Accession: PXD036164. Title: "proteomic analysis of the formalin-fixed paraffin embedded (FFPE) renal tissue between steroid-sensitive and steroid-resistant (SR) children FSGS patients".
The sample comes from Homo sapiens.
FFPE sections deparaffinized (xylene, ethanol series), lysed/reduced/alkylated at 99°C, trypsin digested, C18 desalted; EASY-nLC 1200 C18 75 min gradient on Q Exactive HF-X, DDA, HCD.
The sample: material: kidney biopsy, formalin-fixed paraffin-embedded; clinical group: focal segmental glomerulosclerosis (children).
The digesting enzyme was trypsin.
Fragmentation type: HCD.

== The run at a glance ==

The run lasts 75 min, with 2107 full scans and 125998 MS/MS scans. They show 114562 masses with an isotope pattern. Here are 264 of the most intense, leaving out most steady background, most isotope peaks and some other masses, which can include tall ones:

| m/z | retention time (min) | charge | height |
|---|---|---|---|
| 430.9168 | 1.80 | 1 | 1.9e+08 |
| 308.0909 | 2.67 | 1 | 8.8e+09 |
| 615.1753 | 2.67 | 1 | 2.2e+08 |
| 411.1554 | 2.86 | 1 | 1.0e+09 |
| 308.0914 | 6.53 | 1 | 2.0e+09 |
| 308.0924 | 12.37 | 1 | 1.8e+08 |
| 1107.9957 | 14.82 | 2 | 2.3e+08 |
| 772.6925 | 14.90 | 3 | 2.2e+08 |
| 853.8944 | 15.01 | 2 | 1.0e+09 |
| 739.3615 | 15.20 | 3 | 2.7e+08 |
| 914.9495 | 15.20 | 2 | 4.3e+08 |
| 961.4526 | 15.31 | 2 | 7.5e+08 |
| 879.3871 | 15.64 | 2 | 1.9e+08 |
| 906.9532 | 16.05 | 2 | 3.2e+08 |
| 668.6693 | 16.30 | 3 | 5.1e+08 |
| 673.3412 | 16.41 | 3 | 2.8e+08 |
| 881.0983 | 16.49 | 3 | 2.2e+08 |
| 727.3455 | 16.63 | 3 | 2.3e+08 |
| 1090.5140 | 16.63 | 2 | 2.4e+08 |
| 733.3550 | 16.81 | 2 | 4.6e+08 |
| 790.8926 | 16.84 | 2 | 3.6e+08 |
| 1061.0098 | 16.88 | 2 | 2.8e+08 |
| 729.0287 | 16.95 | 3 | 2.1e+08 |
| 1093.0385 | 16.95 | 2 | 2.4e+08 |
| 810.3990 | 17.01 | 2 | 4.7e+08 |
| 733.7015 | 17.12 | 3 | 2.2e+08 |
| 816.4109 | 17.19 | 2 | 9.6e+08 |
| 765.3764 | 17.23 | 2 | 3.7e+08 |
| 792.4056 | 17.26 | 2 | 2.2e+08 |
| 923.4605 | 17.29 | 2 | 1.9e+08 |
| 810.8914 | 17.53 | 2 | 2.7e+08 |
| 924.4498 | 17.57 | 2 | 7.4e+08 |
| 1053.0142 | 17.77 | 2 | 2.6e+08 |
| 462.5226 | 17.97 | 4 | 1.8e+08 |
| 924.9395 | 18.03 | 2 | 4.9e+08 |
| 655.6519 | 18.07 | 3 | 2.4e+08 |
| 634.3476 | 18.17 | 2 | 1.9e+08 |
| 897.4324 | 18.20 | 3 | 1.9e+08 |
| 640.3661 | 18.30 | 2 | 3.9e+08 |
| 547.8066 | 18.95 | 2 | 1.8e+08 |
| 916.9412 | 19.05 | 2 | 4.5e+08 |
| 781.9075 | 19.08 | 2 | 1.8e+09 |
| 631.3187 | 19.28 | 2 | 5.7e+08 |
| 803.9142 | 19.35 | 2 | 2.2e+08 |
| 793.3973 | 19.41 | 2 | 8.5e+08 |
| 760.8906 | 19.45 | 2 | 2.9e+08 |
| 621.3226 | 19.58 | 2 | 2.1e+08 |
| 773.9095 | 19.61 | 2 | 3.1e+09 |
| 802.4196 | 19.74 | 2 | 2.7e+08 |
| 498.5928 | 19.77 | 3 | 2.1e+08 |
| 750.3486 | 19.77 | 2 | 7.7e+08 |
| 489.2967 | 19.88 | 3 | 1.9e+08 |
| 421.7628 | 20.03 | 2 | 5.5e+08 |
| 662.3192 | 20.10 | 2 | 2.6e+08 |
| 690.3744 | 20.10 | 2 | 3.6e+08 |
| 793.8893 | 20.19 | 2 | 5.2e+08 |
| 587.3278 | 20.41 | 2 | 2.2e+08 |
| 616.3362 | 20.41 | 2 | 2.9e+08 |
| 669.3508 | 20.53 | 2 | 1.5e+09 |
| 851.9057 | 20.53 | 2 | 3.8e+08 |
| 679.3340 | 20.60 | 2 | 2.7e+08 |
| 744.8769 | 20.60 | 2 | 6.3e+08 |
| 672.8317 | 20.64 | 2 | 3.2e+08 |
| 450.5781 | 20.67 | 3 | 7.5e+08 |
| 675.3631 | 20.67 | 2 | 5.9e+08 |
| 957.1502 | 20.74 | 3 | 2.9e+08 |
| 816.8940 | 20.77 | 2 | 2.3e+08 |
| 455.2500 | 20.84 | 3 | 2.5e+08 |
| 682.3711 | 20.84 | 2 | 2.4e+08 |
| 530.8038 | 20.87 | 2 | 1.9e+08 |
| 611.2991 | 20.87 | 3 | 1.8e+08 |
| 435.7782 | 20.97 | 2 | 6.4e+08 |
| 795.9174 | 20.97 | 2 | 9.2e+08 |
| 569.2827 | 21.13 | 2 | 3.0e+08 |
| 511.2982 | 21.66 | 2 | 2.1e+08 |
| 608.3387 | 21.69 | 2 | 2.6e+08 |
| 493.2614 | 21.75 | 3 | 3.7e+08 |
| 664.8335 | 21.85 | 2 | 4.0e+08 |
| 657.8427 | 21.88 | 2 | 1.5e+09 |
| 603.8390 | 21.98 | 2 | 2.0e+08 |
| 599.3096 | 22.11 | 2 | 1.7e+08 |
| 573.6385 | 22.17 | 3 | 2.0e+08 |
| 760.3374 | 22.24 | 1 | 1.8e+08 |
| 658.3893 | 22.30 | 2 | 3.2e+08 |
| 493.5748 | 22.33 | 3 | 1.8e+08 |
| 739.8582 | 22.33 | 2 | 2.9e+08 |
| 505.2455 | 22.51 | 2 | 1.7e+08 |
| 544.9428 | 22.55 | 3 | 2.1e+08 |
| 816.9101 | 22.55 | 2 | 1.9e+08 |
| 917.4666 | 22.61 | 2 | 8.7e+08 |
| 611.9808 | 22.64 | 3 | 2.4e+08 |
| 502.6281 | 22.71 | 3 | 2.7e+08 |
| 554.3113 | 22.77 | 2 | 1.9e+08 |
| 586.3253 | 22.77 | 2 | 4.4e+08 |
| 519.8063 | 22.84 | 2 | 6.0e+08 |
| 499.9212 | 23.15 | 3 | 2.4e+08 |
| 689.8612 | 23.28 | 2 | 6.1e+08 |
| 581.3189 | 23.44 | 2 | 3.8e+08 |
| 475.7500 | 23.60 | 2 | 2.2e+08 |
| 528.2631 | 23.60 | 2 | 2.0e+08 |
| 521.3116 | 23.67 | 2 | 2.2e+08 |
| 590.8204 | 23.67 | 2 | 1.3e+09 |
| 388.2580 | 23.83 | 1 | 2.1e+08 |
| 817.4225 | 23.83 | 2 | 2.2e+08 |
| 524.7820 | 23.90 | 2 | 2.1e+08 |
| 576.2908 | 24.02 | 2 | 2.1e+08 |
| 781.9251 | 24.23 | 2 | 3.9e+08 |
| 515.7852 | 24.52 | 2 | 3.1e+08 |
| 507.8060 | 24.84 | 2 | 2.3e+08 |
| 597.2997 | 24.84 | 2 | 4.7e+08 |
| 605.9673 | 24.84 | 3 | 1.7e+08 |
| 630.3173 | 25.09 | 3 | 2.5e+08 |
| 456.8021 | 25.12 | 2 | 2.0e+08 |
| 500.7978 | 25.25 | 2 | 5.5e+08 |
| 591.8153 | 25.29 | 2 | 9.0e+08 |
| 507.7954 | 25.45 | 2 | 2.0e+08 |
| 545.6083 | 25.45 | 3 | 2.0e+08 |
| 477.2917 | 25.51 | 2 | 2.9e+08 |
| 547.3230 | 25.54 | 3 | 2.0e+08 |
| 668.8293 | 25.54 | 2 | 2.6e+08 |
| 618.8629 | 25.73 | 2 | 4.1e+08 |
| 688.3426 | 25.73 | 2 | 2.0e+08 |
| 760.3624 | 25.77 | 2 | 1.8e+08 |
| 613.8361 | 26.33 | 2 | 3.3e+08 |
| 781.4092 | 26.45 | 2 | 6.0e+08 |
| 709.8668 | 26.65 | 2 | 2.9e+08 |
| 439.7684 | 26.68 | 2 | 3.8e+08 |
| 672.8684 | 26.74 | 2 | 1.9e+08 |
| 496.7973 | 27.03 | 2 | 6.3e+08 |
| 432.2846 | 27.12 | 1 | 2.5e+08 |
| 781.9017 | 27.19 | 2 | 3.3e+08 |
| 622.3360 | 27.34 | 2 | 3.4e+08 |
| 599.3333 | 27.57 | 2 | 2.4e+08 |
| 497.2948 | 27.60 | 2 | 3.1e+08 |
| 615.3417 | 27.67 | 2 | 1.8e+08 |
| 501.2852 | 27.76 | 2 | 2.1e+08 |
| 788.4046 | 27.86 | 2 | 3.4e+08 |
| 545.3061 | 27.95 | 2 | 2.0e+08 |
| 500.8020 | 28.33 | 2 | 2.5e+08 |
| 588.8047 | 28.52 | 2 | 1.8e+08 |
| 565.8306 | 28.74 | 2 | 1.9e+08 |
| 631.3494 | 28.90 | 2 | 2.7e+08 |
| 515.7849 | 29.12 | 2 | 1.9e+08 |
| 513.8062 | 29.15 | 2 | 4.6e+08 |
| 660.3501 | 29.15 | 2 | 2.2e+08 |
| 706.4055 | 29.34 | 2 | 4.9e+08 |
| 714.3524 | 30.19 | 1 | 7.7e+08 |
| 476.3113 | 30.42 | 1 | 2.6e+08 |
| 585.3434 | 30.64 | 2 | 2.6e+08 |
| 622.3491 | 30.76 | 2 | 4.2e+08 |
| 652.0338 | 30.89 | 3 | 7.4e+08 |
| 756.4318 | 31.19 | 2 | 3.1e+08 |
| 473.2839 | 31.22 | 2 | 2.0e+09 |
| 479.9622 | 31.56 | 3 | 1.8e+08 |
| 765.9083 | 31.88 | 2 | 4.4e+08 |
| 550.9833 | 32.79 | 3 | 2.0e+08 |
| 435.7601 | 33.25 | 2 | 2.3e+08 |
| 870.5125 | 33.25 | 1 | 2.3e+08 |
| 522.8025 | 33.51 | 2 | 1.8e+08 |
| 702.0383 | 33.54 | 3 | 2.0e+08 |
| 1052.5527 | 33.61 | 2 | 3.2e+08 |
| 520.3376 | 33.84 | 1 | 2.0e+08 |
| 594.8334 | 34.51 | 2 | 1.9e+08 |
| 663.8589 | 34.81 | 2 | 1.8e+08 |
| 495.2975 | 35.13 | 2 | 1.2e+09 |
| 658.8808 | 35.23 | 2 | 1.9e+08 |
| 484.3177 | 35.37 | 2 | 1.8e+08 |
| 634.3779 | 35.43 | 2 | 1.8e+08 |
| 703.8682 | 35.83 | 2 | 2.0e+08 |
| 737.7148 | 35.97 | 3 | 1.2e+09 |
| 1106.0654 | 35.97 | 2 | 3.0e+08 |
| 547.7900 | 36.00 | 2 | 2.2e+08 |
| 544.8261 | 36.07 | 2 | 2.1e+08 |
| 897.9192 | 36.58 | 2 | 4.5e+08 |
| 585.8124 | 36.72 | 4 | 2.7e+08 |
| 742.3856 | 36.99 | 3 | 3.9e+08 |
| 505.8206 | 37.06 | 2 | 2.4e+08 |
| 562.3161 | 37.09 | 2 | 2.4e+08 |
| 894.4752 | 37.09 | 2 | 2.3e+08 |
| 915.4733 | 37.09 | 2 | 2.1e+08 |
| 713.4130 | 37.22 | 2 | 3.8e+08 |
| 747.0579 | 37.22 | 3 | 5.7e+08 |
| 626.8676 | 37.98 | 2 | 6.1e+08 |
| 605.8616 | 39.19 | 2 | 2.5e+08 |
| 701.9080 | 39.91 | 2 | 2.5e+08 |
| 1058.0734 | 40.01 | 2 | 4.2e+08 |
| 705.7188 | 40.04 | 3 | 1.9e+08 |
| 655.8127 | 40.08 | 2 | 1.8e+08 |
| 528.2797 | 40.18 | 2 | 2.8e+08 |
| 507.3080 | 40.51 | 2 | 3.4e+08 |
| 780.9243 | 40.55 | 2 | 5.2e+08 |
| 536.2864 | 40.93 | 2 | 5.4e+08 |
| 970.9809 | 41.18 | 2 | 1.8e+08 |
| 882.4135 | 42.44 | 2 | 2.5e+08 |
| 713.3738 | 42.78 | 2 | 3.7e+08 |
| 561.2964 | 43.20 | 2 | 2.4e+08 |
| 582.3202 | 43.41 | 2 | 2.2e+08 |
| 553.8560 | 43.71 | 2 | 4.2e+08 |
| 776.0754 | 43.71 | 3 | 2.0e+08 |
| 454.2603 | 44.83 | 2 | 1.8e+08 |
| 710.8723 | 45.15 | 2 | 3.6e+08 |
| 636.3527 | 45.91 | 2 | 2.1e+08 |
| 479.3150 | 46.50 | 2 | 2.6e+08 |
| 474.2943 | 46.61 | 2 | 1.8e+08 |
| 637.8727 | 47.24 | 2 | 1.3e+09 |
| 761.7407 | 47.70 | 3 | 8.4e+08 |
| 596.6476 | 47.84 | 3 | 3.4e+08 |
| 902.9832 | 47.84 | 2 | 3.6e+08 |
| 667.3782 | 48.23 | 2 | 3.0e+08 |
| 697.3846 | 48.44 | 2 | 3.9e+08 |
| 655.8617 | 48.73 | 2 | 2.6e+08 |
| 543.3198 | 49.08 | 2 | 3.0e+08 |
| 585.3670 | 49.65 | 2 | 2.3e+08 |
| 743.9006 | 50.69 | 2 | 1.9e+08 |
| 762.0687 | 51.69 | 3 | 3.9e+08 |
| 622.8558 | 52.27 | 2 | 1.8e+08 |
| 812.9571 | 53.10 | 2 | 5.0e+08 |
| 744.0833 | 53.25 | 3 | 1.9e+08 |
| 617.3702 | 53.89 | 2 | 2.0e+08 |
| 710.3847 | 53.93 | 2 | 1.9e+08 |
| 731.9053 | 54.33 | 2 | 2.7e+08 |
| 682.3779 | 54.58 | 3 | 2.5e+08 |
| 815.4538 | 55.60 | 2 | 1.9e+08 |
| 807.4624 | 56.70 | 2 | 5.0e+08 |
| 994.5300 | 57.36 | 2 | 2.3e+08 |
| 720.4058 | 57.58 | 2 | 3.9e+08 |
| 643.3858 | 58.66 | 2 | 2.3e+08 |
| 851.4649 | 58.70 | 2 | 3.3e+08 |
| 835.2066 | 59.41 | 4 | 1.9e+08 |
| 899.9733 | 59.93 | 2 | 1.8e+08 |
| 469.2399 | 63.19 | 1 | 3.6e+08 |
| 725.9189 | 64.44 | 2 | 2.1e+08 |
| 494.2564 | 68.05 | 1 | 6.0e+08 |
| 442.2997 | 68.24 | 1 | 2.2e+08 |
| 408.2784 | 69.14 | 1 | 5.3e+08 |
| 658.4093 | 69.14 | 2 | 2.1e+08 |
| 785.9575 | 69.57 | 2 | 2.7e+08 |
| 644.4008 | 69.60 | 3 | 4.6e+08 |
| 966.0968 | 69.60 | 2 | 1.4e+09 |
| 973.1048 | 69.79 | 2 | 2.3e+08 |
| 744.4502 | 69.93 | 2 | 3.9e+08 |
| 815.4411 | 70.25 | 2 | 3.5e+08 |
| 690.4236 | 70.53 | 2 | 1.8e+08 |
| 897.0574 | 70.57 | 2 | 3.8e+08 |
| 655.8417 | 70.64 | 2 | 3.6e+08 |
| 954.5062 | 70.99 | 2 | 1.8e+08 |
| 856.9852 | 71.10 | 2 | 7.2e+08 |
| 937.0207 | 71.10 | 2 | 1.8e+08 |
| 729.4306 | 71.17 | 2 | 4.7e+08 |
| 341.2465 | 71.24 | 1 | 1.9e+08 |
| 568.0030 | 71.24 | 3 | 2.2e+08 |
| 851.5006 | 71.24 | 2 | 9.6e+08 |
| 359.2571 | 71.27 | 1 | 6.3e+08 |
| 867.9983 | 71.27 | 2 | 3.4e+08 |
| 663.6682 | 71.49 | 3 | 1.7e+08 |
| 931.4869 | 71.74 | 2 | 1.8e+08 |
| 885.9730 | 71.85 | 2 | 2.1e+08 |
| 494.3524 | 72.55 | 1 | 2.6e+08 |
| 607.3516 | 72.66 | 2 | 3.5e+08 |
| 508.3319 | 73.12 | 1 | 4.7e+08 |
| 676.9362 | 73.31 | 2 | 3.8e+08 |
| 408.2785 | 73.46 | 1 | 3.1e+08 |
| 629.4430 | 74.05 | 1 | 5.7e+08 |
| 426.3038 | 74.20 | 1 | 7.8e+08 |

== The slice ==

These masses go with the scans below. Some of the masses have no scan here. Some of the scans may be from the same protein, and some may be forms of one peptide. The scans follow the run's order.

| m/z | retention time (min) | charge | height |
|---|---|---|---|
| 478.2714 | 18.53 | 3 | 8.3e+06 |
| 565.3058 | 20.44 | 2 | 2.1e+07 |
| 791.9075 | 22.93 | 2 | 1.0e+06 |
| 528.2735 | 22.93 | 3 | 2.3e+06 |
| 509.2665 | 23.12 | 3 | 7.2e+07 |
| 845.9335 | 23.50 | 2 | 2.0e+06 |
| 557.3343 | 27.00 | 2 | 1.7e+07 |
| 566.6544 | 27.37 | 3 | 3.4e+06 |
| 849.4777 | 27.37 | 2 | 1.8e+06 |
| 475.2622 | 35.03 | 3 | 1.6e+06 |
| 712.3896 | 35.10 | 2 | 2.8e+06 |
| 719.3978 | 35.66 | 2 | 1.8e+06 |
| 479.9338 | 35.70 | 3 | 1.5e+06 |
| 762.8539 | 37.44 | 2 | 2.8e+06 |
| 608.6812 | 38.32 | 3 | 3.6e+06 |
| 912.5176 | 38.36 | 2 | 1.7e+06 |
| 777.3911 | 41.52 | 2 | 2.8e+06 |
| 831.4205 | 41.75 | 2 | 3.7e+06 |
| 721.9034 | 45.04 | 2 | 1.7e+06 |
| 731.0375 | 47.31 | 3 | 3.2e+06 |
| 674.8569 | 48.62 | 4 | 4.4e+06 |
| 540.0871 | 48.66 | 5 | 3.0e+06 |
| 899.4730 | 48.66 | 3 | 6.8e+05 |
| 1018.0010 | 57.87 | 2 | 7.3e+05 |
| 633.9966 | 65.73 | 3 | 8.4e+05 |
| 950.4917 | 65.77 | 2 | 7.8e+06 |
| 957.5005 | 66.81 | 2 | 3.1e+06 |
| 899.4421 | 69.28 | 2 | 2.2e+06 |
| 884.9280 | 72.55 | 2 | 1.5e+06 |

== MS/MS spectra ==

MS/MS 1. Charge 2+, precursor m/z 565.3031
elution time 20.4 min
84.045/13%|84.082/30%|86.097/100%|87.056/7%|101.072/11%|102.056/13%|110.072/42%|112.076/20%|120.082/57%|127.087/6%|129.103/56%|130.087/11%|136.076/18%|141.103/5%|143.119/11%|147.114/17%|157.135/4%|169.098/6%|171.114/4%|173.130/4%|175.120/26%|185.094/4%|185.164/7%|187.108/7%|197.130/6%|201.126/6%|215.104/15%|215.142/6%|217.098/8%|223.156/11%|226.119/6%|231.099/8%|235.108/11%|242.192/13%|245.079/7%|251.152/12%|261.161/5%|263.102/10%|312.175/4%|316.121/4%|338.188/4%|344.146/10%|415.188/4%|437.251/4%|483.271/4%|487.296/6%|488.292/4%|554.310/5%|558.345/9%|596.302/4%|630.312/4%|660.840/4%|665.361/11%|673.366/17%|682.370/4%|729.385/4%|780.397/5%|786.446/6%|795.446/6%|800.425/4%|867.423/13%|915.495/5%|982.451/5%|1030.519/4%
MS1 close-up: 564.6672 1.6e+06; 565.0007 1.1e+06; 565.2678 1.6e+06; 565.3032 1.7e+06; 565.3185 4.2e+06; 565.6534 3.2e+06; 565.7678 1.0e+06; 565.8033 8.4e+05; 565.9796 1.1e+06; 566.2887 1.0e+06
Top hit: VDEIDAAIQR [firm, 99%]
Source protein: Microtubule-actin cross-linking factor 1, isoforms 1/2/3/4/5 (MACF1, Q9UPN3)
Matched peaks:
84.05 E-H2O immonium
86.10 L/I immonium
101.07 Q immonium
102.06 E immonium
175.12 y1
187.11 a2
215.10 b2
344.15 b3
487.30 y4
558.35 y5
673.37 y6
786.45 y7
915.50 y8
1030.52 y9
Another precursor seems to contribute: FDSDVEVYR (2+), giving b2 263.10, y3 437.25, y5 665.36, y6 780.40, y7 867.42, y8 982.45

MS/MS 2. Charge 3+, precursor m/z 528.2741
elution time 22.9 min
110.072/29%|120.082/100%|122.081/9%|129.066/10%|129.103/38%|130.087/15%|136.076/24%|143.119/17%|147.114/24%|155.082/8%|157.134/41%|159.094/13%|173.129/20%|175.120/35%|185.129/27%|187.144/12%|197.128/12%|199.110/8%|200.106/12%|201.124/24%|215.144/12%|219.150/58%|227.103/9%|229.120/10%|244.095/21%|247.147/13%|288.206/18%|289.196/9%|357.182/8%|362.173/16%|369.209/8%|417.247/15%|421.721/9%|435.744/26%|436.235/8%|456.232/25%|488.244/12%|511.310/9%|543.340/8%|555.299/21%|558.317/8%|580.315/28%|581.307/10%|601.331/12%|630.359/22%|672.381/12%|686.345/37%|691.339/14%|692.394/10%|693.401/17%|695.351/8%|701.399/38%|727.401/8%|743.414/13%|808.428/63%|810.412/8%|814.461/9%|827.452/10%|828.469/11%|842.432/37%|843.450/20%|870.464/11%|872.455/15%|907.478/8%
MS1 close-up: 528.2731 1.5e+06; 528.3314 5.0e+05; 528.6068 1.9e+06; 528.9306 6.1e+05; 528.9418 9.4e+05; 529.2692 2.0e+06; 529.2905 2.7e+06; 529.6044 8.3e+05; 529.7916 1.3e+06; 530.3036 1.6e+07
Top hit: LAQANGWGVMVSH(cam)R [tentative, 40%]; anything else [tentative, 60%]
Source protein: Alpha-enolase (ENO1, P06733), if the peptide is right
Matched peaks:
110.07 H immonium
157.13 a2
159.09 W immonium
175.12 y1
185.13 b2
421.72 y7++
456.23 y3
555.30 b6
686.35 y5
691.34 y12-NH3++
842.43 y7

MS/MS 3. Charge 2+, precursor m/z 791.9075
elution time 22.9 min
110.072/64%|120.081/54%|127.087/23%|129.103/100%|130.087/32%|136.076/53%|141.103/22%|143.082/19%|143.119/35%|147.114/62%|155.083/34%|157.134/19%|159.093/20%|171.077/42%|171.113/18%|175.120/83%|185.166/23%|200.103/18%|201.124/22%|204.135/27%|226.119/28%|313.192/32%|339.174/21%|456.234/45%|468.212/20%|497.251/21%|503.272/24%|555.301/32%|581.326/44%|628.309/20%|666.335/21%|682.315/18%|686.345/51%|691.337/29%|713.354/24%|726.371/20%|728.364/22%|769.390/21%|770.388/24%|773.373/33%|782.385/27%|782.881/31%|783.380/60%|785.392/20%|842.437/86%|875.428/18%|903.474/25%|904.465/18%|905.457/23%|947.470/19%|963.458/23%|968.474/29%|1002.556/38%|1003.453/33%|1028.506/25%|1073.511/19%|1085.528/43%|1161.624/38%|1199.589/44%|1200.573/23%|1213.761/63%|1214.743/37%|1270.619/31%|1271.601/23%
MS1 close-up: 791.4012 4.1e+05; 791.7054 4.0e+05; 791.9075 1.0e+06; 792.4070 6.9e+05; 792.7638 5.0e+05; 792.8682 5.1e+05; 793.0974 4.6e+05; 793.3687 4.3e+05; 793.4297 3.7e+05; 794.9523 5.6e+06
Top hit: LAQANGWGVMVSH(cam)R [fair, 75%]; anything else [speculative, 25%]
Source protein: Alpha-enolase (ENO1, P06733), if the peptide is right
Matched peaks:
110.07 H immonium
157.13 a2
159.09 W immonium
175.12 y1
313.19 b3
456.23 y3
555.30 y4
686.35 y5
691.34 y12-NH3++
842.44 y7
1028.51 b10
1199.59 y10
1270.62 y11

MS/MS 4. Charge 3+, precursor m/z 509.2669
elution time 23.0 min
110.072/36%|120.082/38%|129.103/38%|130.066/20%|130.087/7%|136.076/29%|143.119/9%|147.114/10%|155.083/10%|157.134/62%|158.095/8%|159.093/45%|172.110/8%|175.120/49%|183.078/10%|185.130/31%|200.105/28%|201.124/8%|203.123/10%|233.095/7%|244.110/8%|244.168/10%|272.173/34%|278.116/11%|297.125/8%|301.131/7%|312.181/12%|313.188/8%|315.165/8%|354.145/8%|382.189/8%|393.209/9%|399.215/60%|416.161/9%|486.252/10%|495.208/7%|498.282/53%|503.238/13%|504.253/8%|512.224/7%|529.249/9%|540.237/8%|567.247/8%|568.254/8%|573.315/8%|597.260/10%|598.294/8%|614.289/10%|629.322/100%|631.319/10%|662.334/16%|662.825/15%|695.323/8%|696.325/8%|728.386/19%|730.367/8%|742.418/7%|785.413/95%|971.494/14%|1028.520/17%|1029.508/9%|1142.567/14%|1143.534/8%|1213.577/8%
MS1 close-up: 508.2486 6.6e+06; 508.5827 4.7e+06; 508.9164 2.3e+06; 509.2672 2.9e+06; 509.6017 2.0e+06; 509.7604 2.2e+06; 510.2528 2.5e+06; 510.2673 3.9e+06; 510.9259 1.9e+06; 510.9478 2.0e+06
Top hit: LAQANGWGVMVSHR [firm, 99%]
Source protein: Alpha-enolase (ENO1, P06733)
Matched peaks:
110.07 H immonium
157.13 a2
158.10 y1-NH3
159.09 W immonium
172.11 int. AQ-CO
175.12 y1
185.13 b2
200.11 int. AQ
244.11 int. GW
301.13 int. GWG
312.18 y2
313.19 b3
315.17 y5++
382.19 y3-NH3
393.21 y7++
399.22 y3
486.25 y8++
498.28 y4
598.29 y11-H2O++
629.32 y5
662.33 y12-H2O++
662.83 y12-NH3++
728.39 y6
785.41 y7
971.49 y8
1028.52 y9
1142.57 y10
1213.58 y11

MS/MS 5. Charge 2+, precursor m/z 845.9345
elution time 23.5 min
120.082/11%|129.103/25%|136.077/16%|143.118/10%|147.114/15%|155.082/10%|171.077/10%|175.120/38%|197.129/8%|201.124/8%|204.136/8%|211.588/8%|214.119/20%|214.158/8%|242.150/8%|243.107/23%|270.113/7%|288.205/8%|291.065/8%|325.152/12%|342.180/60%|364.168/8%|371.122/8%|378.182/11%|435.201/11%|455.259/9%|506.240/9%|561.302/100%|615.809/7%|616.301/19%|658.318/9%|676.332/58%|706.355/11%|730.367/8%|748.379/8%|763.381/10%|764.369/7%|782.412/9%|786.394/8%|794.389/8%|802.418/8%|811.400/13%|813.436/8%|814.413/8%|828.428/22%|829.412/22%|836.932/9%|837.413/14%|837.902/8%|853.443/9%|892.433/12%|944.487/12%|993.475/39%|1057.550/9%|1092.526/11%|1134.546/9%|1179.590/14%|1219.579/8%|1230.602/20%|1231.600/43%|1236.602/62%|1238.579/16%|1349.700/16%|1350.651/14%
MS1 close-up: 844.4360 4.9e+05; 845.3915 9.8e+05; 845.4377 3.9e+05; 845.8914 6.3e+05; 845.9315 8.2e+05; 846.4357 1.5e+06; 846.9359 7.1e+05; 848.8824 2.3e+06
Top hit: VNQIGSVTE(cam)SLQAC(cam)K [tentative, 50%]; VNQIGSVTE(cam)SIQAC(cam)K [speculative, 15%]; anything else [speculative, 35%]
Leucine and isoleucine cannot be told apart here.
Source protein: Alpha-enolase (ENO1, P06733) (or a close relative), if the peptide is right
Matched peaks (best match):
129.10 y1-H2O
147.11 y1
214.12 b2
325.15 b3-NH3
342.18 b3
378.18 y3
455.26 b4
506.24 y4
706.36 y6
730.37 y13-H2O++
782.41 b8-NH3
836.93 parent-H2O++
837.41 parent-NH3++
892.43 y7
993.48 y8
1092.53 y9
1179.59 y10
1219.58 y11-NH3
1236.60 y11
1349.70 y12

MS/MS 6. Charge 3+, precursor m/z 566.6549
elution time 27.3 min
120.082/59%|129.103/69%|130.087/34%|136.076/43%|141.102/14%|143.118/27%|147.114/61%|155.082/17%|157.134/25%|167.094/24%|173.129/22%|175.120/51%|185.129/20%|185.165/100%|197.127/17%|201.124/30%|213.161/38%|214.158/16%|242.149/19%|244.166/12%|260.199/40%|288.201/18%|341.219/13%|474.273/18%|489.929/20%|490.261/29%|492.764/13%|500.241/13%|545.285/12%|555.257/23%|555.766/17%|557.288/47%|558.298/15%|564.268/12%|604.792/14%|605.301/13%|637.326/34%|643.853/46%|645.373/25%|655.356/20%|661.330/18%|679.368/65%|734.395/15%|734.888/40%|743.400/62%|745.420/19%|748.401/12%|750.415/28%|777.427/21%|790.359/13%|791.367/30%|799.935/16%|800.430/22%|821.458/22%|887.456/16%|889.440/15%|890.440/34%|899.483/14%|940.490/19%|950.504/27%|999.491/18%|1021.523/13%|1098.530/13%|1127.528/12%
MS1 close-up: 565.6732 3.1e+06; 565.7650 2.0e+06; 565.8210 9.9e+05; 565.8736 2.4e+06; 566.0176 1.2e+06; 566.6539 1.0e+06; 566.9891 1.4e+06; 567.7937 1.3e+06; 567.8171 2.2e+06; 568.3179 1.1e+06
Top hit: VLQAGSSRPWQEVLK [firm, 99%]
Source protein: Angiotensin-converting enzyme (ACE, P12821)
Matched peaks:
129.10 y1-H2O
130.09 y1-NH3
147.11 y1
185.17 a2
213.16 b2
260.20 y2
341.22 b3
643.85 y11++
679.37 y12++
734.40 y13-H2O++
734.89 y13-NH3++
743.40 y13++
799.94 y14++
800.43 y14++ isotope

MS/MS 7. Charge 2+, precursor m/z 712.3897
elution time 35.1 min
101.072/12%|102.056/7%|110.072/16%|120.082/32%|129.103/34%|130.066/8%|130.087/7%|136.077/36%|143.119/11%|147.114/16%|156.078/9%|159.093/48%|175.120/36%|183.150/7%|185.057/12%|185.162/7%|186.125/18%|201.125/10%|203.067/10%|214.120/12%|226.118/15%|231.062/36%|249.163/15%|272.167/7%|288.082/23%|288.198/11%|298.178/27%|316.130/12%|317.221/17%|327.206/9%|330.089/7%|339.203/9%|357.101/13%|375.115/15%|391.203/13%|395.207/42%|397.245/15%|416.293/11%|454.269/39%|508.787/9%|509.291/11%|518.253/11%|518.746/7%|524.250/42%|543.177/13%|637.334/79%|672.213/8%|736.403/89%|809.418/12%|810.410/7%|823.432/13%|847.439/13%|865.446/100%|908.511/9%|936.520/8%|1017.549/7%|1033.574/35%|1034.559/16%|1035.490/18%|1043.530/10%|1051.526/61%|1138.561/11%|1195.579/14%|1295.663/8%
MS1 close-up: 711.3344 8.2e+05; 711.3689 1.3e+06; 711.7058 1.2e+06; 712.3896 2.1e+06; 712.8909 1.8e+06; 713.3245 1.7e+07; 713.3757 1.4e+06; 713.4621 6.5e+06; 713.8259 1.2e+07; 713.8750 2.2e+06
Top hit: KDFPLSGYVELR [firm, 99%]
Source protein: NADH dehydrogenase [ubiquinone] iron-sulfur protein 3, mitochondrial (NDUFS3, O75489)
Matched peaks:
102.06 E immonium
120.08 F immonium
136.08 Y immonium
175.12 y1
226.12 b2-H2O
298.18 int. PLS
391.20 b3
736.40 y6
823.43 y7
936.52 y8
1033.57 y9
1295.66 y11
Another precursor seems to contribute: DDGSWEVIEGYR (2+), giving b2 231.06, b3 288.08, b4 375.12, y3 395.21, y4 524.25, y5 637.33, y7 865.45, y8 1051.53, y9 1138.56, y10 1195.58

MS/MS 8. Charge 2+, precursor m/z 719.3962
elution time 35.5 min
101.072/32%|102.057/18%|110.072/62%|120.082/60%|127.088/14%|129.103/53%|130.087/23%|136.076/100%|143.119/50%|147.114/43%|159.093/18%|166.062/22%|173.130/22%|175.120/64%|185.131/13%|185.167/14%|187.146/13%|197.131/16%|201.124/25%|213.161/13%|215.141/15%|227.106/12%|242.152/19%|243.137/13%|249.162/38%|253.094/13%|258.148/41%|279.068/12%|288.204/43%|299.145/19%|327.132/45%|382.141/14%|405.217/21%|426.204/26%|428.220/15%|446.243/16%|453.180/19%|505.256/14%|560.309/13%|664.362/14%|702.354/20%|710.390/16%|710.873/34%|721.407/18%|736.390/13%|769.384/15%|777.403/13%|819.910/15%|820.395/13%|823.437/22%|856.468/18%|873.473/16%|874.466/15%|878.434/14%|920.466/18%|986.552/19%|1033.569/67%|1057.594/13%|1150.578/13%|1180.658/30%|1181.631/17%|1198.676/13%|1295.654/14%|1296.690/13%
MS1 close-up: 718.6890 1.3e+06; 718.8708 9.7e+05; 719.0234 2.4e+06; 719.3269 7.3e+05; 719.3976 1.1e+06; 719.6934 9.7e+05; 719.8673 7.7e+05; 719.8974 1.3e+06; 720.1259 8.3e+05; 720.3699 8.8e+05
Compared with scan 7, this peptide measures about 14.01 Da heavier. Shared peaks include that scan's y1, y6, y7, y9 and y11. Shifted by that mass: scan 7's b3 to 405.22.
Top hit: K(me)DFPLSGYVELR [good, 85%]; anything else [speculative, 15%]
Source protein: NADH dehydrogenase [ubiquinone] iron-sulfur protein 3, mitochondrial (NDUFS3, O75489)
Matched peaks:
102.06 E immonium
120.08 F immonium
136.08 Y immonium
175.12 y1
258.15 b2
288.20 y2
405.22 b3
710.39 parent-H2O++
710.87 parent-NH3++
736.39 y6
823.44 y7
1033.57 y9
1150.58 b10
1180.66 y10
1295.65 y11

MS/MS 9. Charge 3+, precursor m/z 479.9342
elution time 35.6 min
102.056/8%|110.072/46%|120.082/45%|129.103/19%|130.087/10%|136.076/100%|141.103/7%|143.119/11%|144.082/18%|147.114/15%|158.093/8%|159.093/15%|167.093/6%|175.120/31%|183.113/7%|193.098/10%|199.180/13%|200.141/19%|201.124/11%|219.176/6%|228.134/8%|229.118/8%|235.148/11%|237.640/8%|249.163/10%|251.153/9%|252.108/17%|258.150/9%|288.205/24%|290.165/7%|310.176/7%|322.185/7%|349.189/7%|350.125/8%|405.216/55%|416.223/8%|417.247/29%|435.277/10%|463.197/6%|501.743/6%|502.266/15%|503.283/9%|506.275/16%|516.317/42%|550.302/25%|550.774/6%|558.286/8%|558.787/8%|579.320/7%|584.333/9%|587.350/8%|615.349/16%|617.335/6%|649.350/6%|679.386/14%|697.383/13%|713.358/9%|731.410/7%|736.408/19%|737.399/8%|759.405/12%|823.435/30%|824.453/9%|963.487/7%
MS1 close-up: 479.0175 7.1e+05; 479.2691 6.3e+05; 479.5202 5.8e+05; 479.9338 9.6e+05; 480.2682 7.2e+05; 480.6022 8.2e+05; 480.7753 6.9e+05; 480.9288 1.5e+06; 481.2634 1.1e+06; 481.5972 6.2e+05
Top hit: unassigned

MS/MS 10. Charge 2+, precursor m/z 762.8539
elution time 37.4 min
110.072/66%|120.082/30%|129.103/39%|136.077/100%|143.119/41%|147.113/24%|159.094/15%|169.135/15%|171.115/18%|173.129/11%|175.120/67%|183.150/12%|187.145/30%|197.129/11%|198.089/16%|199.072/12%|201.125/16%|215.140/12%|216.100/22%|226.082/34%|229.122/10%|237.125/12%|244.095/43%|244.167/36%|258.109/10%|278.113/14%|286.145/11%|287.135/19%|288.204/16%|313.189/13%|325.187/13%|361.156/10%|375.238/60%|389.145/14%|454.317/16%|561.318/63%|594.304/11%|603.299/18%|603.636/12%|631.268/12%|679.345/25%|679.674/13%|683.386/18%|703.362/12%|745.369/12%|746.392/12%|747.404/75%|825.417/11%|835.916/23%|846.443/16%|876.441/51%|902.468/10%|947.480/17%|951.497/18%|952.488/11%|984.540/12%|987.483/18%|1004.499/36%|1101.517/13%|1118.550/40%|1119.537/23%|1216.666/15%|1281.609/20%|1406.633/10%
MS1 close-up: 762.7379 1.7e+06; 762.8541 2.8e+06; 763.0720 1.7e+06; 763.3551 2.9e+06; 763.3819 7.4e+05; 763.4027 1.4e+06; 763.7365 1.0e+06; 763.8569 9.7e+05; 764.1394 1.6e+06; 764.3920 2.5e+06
Top hit: ENYNQEWWSLR [firm, 99%]
Source protein: Angiotensin-converting enzyme (ACE, P12821)
Matched peaks:
136.08 Y immonium
159.09 W immonium
173.13 int. SL-CO
175.12 y1
201.13 int. SL
216.10 a2
226.08 b2-H2O
244.10 b2
258.11 int. QE
278.11 int. NY
288.20 y2
375.24 y3
389.15 b3-H2O
561.32 y4
747.40 y5
876.44 y6
987.48 y7-NH3
1004.50 y7
1101.52 y8-NH3
1118.55 y8
1281.61 y9

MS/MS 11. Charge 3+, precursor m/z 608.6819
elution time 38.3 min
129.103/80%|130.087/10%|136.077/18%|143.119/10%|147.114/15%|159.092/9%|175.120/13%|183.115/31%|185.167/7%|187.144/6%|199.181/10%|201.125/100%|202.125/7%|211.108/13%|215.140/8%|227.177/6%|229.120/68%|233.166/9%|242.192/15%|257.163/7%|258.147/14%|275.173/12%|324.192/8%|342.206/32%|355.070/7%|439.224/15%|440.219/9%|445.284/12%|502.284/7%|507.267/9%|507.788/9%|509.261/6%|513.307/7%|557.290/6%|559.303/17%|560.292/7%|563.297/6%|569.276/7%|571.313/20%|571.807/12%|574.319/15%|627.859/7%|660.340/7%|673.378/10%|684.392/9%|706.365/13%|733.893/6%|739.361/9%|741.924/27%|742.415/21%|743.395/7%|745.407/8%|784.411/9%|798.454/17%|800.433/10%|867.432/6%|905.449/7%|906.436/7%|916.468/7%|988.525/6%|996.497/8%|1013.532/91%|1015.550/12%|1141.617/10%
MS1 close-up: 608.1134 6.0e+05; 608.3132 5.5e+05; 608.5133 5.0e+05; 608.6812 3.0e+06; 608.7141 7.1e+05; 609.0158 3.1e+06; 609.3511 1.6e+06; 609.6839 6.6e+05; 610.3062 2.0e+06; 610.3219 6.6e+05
Top hit: EVIDLLKPDQVEGIQK [firm, 99%]
Source protein: Kinectin (KTN1, Q86UP2)
Matched peaks:
129.10 y1-H2O
130.09 y1-NH3
147.11 y1
199.18 int. LL-CO
201.13 a2
211.11 b2-H2O
227.18 int. LL
229.12 b2
257.16 y2-H2O
258.15 y2-NH3
275.17 y2
324.19 b3-H2O
342.21 b3
439.22 b4-H2O
445.28 y4
507.27 y9++
557.29 y5-NH3
571.31 y10++
574.32 y5
627.86 y11++
673.38 y6
684.39 y12++
741.92 y13++
784.41 y7-NH3
798.45 y14++
916.47 y8
996.50 y9-NH3
1013.53 y9
1141.62 y10

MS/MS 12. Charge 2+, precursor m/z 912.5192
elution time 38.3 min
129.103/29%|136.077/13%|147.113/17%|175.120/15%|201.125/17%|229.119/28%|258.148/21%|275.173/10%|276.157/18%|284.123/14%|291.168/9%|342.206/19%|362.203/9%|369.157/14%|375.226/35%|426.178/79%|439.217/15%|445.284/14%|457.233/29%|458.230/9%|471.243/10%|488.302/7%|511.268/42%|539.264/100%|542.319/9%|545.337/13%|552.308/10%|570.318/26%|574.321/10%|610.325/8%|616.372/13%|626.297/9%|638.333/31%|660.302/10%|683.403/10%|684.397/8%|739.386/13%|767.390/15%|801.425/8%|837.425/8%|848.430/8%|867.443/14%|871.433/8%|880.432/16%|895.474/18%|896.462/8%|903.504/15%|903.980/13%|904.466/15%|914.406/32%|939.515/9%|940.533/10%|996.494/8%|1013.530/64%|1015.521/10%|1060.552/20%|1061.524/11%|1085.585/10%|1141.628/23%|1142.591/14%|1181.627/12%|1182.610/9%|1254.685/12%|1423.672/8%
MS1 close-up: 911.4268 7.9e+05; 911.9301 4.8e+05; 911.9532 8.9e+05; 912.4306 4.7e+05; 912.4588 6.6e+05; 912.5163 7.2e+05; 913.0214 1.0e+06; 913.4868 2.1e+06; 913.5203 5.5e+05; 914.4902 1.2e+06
The same neutral mass as scan 11, at another charge and at about the same time. Shared peaks include that scan's b3, y1, y2, y4, y5, y9, y10 and y12++.
Top hit: EVIDLLKPDQVEGIQK [firm, 99%]
Source protein: Kinectin (KTN1, Q86UP2)
Matched peaks:
129.10 y1-H2O
147.11 y1
201.13 a2
229.12 b2
258.15 y2-NH3
275.17 y2
342.21 b3
439.22 b4-H2O
445.28 y4
457.23 b4
542.32 a5
552.31 b5-H2O
570.32 b5
574.32 y5
683.40 b6
684.40 y12++
903.50 parent-H2O++
996.49 y9-NH3
1013.53 y9
1141.63 y10

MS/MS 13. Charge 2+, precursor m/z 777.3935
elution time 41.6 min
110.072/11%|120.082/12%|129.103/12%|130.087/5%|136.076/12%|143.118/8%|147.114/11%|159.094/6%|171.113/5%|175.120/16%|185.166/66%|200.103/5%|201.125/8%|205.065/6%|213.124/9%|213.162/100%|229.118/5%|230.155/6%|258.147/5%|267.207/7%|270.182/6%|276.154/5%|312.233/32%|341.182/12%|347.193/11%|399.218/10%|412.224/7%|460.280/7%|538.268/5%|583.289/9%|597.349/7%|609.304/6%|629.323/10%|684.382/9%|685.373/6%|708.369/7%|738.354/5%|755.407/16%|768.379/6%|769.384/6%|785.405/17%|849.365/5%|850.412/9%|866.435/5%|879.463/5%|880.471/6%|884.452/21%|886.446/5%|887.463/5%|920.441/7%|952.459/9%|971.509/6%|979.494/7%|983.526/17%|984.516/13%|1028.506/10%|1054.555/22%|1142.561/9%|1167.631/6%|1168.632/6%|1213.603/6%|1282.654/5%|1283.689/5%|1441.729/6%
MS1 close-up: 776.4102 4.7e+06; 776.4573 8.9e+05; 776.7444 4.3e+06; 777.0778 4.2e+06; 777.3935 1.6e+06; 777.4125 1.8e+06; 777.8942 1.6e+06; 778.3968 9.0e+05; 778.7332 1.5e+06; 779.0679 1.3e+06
Compared with scan 4, this peptide measures about 27.99 Da heavier. Shared peaks include that scan's y1, y3, y5, y7, y8, y9, y10 and y11. Shifted by that mass: that scan's b2 to 213.12, b3 to 341.18.
Top hit: (fo)-LAQANGWGVMVSHR [good, 85%]; anything else [speculative, 15%]
Source protein: Alpha-enolase (ENO1, P06733)
Matched peaks:
110.07 H immonium
159.09 W immonium
175.12 y1
213.12 b2
341.18 b3
399.22 y3
412.22 b4
583.29 b6
629.32 y5
768.38 parent-H2O++
785.41 y7
971.51 y8
1028.51 y9
1142.56 y10
1213.60 y11

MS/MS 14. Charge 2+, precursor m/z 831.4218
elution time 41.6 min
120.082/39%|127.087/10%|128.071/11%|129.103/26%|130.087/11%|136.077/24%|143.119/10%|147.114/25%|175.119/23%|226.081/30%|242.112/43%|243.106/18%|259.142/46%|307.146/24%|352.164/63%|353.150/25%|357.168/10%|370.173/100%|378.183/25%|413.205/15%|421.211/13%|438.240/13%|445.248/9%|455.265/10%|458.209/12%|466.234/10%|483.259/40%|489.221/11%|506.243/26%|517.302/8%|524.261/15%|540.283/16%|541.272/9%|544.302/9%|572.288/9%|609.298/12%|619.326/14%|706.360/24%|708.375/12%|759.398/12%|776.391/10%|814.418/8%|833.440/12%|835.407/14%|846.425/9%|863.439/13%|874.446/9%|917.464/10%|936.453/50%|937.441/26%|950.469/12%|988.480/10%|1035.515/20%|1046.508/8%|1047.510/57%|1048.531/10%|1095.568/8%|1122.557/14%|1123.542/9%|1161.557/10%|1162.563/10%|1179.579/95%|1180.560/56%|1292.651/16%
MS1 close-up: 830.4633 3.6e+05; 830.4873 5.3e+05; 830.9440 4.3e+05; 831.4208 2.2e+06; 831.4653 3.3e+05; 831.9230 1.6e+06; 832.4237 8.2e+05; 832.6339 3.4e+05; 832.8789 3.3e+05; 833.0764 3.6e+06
Top hit: (fo)-VNQIGSVTESLQAC(cam)K [tentative, 60%]; (fo)-VNQIGSVTESIQAC(cam)K [speculative, 20%]; anything else [speculative, 20%]
Leucine and isoleucine cannot be told apart here.
Source protein: Alpha-enolase (ENO1, P06733) (or a close relative), if the peptide is right
Matched peaks (best match):
128.07 b1
129.10 y1-H2O
130.09 y1-NH3
147.11 y1
242.11 b2
307.15 y2
352.16 b3-H2O
353.15 b3-NH3
370.17 b3
378.18 y3
455.27 a4
466.23 b4-NH3
483.26 b4
489.22 y4-NH3
506.24 y4
540.28 b5
609.30 b6-H2O
619.33 y5
706.36 y6
708.38 b7-H2O
835.41 y7
936.45 y8
1035.52 y9
1122.56 y10
1161.56 y11-H2O
1162.56 y11-NH3
1179.58 y11
1292.65 y12

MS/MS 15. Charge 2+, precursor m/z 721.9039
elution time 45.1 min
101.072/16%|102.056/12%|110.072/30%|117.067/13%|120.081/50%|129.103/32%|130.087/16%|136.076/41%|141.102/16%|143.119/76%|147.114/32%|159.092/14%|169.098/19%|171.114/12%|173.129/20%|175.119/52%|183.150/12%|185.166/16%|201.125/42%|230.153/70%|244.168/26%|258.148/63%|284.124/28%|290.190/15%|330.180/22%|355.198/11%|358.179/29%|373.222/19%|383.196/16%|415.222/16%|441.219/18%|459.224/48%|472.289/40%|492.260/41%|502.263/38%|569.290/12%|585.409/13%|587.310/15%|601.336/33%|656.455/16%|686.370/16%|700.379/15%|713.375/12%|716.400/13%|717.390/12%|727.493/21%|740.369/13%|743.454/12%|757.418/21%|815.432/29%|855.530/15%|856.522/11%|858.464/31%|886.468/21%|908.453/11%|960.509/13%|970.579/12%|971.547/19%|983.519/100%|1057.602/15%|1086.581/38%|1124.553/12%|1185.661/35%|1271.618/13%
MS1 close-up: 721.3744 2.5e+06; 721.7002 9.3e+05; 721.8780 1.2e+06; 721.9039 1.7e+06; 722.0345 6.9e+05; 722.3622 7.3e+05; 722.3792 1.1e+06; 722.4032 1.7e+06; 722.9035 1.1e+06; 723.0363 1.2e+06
Top hit: (cam)-SLVDLTAVDVPTR [tentative, 60%]; anything else [tentative, 40%]
Source protein: NADH dehydrogenase [ubiquinone] iron-sulfur protein 3, mitochondrial (NDUFS3, O75489), if the peptide is right
Matched peaks:
117.07 a1
175.12 y1
230.15 a2
258.15 b2
373.22 y3
472.29 y4
587.31 y5
686.37 b6
713.38 parent-NH3++
757.42 b7
858.46 y8
971.55 y9
1086.58 y10
1185.66 y11

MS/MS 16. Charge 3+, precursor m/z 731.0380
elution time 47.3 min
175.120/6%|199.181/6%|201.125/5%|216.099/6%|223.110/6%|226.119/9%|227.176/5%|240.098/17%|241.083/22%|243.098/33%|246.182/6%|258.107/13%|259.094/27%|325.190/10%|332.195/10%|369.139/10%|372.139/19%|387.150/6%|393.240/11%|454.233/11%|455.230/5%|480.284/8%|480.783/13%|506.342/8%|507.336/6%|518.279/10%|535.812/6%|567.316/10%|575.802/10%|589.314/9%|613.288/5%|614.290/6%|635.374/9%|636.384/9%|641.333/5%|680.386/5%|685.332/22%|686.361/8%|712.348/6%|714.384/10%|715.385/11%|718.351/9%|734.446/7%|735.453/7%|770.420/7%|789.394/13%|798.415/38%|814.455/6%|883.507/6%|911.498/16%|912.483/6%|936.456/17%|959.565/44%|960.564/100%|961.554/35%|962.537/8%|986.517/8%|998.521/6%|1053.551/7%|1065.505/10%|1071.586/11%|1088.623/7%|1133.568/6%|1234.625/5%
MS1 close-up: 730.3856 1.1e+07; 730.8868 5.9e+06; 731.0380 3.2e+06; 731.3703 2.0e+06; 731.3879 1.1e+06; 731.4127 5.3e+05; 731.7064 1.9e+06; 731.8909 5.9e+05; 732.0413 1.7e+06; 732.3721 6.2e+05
Top hit: RQEEAALLSQEFAEAWGQK [firm, 99%]
Source protein: Angiotensin-converting enzyme (ACE, P12821)
Matched peaks:
332.20 y3
369.14 int. QEE-H2O
387.15 int. QEE
518.28 y4
589.31 y5
614.29 b5
685.33 b6
718.35 y6
770.42 a7
789.39 y7
798.42 b7
883.51 a8
911.50 b8
936.46 y8
998.52 b9
1065.51 y9

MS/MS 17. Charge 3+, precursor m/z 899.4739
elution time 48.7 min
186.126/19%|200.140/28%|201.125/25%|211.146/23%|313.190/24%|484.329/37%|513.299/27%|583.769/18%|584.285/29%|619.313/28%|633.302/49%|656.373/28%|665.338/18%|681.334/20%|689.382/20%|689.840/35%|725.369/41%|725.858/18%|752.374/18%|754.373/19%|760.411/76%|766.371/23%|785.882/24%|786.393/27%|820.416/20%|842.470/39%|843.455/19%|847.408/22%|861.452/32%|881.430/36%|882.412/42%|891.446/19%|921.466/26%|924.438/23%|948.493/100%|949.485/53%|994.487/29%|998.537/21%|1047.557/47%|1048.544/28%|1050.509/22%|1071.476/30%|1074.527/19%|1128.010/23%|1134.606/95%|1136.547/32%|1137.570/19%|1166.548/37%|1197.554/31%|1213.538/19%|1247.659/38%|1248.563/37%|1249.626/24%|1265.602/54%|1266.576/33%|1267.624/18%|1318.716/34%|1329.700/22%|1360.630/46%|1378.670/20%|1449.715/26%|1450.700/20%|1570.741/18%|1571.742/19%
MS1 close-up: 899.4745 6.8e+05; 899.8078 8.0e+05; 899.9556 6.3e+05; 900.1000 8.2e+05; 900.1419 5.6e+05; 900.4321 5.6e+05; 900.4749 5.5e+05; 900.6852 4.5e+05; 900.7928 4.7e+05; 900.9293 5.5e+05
Top hit: GANPGFHEAIGDVLALSVSTPEHLHK [good, 90%]
Source protein: Angiotensin-converting enzyme (ACE, P12821)
Matched peaks:
583.77 b12++
633.30 b13++
681.33 b14-NH3++
689.84 b14++
725.37 b15++
760.41 y6
843.46 y7-H2O
861.45 y7
948.49 y8
994.49 b10
1047.56 y9
1134.61 y10
1247.66 y11
1248.56 b13-NH3
1265.60 b13
1318.72 y12
1378.67 b14
1449.72 b15

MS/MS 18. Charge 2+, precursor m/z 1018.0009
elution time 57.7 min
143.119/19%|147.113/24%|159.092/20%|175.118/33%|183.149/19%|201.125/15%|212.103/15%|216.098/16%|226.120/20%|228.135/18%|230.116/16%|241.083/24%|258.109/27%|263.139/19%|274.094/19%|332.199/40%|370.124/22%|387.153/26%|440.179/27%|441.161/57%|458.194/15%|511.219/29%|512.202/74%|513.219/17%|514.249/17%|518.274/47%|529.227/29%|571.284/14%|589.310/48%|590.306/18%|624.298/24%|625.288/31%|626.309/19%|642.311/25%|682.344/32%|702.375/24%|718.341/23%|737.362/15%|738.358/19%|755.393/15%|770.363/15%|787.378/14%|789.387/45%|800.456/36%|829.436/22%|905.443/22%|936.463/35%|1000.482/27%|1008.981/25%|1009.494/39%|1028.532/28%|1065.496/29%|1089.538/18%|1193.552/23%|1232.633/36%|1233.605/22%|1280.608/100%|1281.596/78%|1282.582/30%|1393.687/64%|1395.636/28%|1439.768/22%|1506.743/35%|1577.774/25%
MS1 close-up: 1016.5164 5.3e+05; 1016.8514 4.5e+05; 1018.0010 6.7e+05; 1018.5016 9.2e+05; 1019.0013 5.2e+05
Against scan 16, this peptide measures about 156.10 Da lighter. Shared peaks include that scan's y3, y4, y5, y6, y7, y8 and y9. Moved by the same mass: that scan's b5 to 458.19 (b4 here), b6 to 529.23 (b5 here), b7 to 642.31 (b6 here), b8 to 755.39 (b7 here).
Top hit: QEEAALLSQEFAEAWGQK [firm, 99%]
Source protein: Angiotensin-converting enzyme (ACE, P12821)
Matched peaks:
147.11 y1
159.09 W immonium
201.13 int. LS
216.10 int. SQ
230.12 a2
241.08 b2-NH3
258.11 b2
332.20 y3
370.12 b3-NH3
387.15 b3
440.18 b4-H2O
441.16 b4-NH3
458.19 b4
511.22 b5-H2O
512.20 b5-NH3
518.27 y4
529.23 b5
589.31 y5
624.30 b6-H2O
625.29 b6-NH3
642.31 b6
718.34 y6
738.36 b7-NH3
755.39 b7
789.39 y7
936.46 y8
1008.98 parent-H2O++
1009.49 parent-NH3++
1065.50 y9
1193.55 y10
1280.61 y11
1393.69 y12
1506.74 y13
1577.77 y14

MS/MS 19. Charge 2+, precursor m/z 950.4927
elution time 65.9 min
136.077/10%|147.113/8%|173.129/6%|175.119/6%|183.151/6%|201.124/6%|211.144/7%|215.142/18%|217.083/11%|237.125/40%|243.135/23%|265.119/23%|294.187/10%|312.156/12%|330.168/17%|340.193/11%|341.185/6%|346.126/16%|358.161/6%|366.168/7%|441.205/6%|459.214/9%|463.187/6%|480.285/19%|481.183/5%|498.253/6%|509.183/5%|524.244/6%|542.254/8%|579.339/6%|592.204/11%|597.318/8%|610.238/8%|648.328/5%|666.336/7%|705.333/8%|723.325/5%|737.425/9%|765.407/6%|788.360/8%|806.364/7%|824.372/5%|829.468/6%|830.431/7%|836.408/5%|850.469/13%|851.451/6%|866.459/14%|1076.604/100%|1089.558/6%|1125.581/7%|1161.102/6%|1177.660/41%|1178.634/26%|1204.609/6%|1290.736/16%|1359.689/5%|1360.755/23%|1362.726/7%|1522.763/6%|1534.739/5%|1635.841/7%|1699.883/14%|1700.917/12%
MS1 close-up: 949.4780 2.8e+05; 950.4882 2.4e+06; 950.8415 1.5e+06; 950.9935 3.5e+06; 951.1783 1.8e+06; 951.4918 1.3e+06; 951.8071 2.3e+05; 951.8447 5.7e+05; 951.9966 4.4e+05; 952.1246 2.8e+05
Top hit: TYTDELTPIESAVSVFK [firm, 99%]
Source protein: NADH dehydrogenase [ubiquinone] iron-sulfur protein 3, mitochondrial (NDUFS3, O75489)
Matched peaks:
136.08 Y immonium
147.11 y1
183.15 int. PI-CO
211.14 int. PI
215.14 int. LT
217.08 int. TD
237.13 a2
243.14 int. EL
265.12 b2
294.19 y2
312.16 int. IES-H2O
330.17 int. IES
346.13 int. TDE
358.16 int. DEL
366.17 b3
459.21 int. TDEL
463.19 b4-H2O
480.29 y4
610.24 b5
723.33 b6
737.43 y7
806.36 b7-H2O
824.37 b7
866.46 y8
1076.60 y10
1177.66 y11
1290.74 y12
1635.84 y15

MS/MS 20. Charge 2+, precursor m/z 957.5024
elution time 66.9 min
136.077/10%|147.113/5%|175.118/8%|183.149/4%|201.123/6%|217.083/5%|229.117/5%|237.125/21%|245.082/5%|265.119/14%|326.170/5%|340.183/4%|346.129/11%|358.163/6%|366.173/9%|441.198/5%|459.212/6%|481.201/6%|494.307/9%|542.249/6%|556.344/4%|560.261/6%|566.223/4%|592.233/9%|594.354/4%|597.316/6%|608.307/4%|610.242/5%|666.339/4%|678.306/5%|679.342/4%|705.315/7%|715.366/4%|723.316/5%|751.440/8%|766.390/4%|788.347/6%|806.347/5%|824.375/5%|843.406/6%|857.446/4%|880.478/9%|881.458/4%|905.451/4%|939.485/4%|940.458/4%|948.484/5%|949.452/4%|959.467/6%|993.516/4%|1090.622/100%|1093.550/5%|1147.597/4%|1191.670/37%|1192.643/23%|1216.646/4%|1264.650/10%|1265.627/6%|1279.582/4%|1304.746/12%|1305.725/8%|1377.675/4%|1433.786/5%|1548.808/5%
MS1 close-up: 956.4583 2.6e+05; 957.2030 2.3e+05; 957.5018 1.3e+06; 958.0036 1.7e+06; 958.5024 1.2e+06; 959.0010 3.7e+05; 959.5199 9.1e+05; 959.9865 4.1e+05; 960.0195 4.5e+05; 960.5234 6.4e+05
Top hit: unknown

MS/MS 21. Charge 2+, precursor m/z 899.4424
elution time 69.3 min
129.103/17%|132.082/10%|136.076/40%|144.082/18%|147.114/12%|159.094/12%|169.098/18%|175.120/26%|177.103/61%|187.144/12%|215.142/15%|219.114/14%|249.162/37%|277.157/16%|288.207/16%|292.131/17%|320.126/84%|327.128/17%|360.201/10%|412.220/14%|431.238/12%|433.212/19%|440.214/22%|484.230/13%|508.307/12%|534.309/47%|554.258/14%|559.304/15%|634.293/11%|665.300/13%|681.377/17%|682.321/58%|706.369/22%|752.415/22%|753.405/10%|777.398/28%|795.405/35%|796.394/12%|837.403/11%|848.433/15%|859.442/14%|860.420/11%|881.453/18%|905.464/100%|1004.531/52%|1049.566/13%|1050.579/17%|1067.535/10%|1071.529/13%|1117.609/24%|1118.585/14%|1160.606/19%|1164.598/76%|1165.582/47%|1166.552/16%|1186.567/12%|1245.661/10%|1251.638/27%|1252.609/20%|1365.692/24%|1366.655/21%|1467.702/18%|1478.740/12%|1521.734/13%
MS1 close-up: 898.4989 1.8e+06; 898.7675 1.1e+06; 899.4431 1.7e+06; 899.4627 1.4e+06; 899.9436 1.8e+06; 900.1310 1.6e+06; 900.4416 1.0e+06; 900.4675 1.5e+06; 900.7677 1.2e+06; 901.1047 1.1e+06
Top hit: (cam)-FDLNSPWEAFPVYR [fair, 65%]; FD(cam)LNSPWEAFPVYR [speculative, 5%]; anything else [speculative, 30%]
The peaks do not settle the modification site.
Source protein: NADH dehydrogenase [ubiquinone] iron-sulfur protein 3, mitochondrial (NDUFS3, O75489), if the peptide is right
Matched peaks (best match):
136.08 Y immonium
159.09 W immonium
175.12 y1
177.10 a1
292.13 a2
320.13 b2
412.22 int. LNSP
433.21 b3
534.31 y4
634.29 b5
681.38 y5
752.42 y6
881.45 y7
1067.54 y8
1164.60 y9
1251.64 y10
1365.69 y11
1478.74 y12

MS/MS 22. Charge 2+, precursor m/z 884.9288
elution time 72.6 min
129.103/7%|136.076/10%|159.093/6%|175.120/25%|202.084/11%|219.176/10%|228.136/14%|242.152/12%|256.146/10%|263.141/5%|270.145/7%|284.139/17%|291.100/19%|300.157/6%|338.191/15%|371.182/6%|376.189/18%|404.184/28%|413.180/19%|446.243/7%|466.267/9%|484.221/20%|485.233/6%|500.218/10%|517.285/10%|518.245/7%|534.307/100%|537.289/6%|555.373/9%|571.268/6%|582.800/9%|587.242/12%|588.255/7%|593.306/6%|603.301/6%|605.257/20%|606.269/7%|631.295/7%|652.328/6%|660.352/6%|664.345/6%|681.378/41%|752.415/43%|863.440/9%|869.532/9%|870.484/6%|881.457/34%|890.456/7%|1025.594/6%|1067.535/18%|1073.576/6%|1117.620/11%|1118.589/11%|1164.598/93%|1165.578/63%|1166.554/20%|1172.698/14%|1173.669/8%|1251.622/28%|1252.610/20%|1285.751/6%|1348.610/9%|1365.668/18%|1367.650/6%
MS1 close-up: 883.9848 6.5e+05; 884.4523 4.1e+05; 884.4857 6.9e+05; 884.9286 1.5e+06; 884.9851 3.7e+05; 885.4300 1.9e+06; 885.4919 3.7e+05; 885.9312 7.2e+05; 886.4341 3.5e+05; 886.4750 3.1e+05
Top hit: (fo)-FDLNSPWEAFPVYR [good, 85%]; anything else [speculative, 15%]
Source protein: NADH dehydrogenase [ubiquinone] iron-sulfur protein 3, mitochondrial (NDUFS3, O75489)
Matched peaks:
136.08 Y immonium
159.09 W immonium
175.12 y1
202.08 int. NS
228.14 int. LN
256.15 int. PW-CO
263.14 int. VY
284.14 int. PW
291.10 b2
376.19 a3
404.18 b3
484.22 int. PWEA
500.22 b4-H2O
517.29 y4-NH3
534.31 y4
582.80 y9++
587.24 b5-H2O
605.26 b5
631.30 int. PWEAF
664.35 y5-NH3
681.38 y5
752.42 y6
863.44 y7-H2O
881.46 y7
1067.54 y8
1164.60 y9
1251.62 y10
1365.67 y11

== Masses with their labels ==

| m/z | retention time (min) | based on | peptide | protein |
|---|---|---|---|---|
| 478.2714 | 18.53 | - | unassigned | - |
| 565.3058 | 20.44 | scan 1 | VDEIDAAIQR | MACF1 |
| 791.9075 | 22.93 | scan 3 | LAQANGWGVMVSH(cam)R (uncertain) | ENO1, if the peptide is right |
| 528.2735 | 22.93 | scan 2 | LAQANGWGVMVSH(cam)R (only a guess) | ENO1, if the peptide is right |
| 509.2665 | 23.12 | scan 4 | LAQANGWGVMVSHR | ENO1 |
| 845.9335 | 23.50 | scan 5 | VNQIGSVTE(cam)SLQAC(cam)K (uncertain) | ENO1 (or a close relative), if the peptide is right |
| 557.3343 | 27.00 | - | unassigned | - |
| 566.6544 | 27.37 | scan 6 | VLQAGSSRPWQEVLK | ACE |
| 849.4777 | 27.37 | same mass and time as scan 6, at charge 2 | VLQAGSSRPWQEVLK | ACE |
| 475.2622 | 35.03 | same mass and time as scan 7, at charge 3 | KDFPLSGYVELR | NDUFS3 |
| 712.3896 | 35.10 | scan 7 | KDFPLSGYVELR | NDUFS3 |
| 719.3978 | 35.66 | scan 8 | K(me)DFPLSGYVELR | NDUFS3 |
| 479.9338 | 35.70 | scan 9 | unassigned | - |
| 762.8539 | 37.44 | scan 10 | ENYNQEWWSLR | ACE |
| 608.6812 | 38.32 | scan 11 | EVIDLLKPDQVEGIQK | KTN1 |
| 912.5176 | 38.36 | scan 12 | EVIDLLKPDQVEGIQK | KTN1 |
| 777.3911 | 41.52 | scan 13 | (fo)-LAQANGWGVMVSHR | ENO1 |
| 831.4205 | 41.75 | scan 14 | (fo)-VNQIGSVTESLQAC(cam)K (uncertain) | ENO1 (or a close relative), if the peptide is right |
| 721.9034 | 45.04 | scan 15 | (cam)-SLVDLTAVDVPTR (uncertain) | NDUFS3, if the peptide is right |
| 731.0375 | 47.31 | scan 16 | RQEEAALLSQEFAEAWGQK | ACE |
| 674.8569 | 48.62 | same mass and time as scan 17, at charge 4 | GANPGFHEAIGDVLALSVSTPEHLHK | ACE |
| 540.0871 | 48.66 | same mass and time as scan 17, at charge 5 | GANPGFHEAIGDVLALSVSTPEHLHK | ACE |
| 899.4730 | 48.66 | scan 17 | GANPGFHEAIGDVLALSVSTPEHLHK | ACE |
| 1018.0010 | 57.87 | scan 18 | QEEAALLSQEFAEAWGQK | ACE |
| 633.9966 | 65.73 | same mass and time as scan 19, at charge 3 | TYTDELTPIESAVSVFK | NDUFS3 |
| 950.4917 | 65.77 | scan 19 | TYTDELTPIESAVSVFK | NDUFS3 |
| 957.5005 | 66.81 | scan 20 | unassigned | - |
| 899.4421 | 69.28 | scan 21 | (cam)-FDLNSPWEAFPVYR (uncertain) | NDUFS3, if the peptide is right |
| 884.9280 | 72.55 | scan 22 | (fo)-FDLNSPWEAFPVYR | NDUFS3 |

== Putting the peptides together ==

- Scans 6, 10, 16, 17 and 18: 5 peptides of Angiotensin-converting enzyme (ACE, P12821). These scans cover residues 82-100, 411-436, 572-586 and 1084-1094 of its 1306 residues.
- Scans 7, 8, 19 and 22: 3 peptides of NADH dehydrogenase [ubiquinone] iron-sulfur protein 3, mitochondrial (NDUFS3, O75489). These scans cover residues 145-161, 200-211 and 233-246 of its 264 residues. Scans 15 and 21 may belong here too.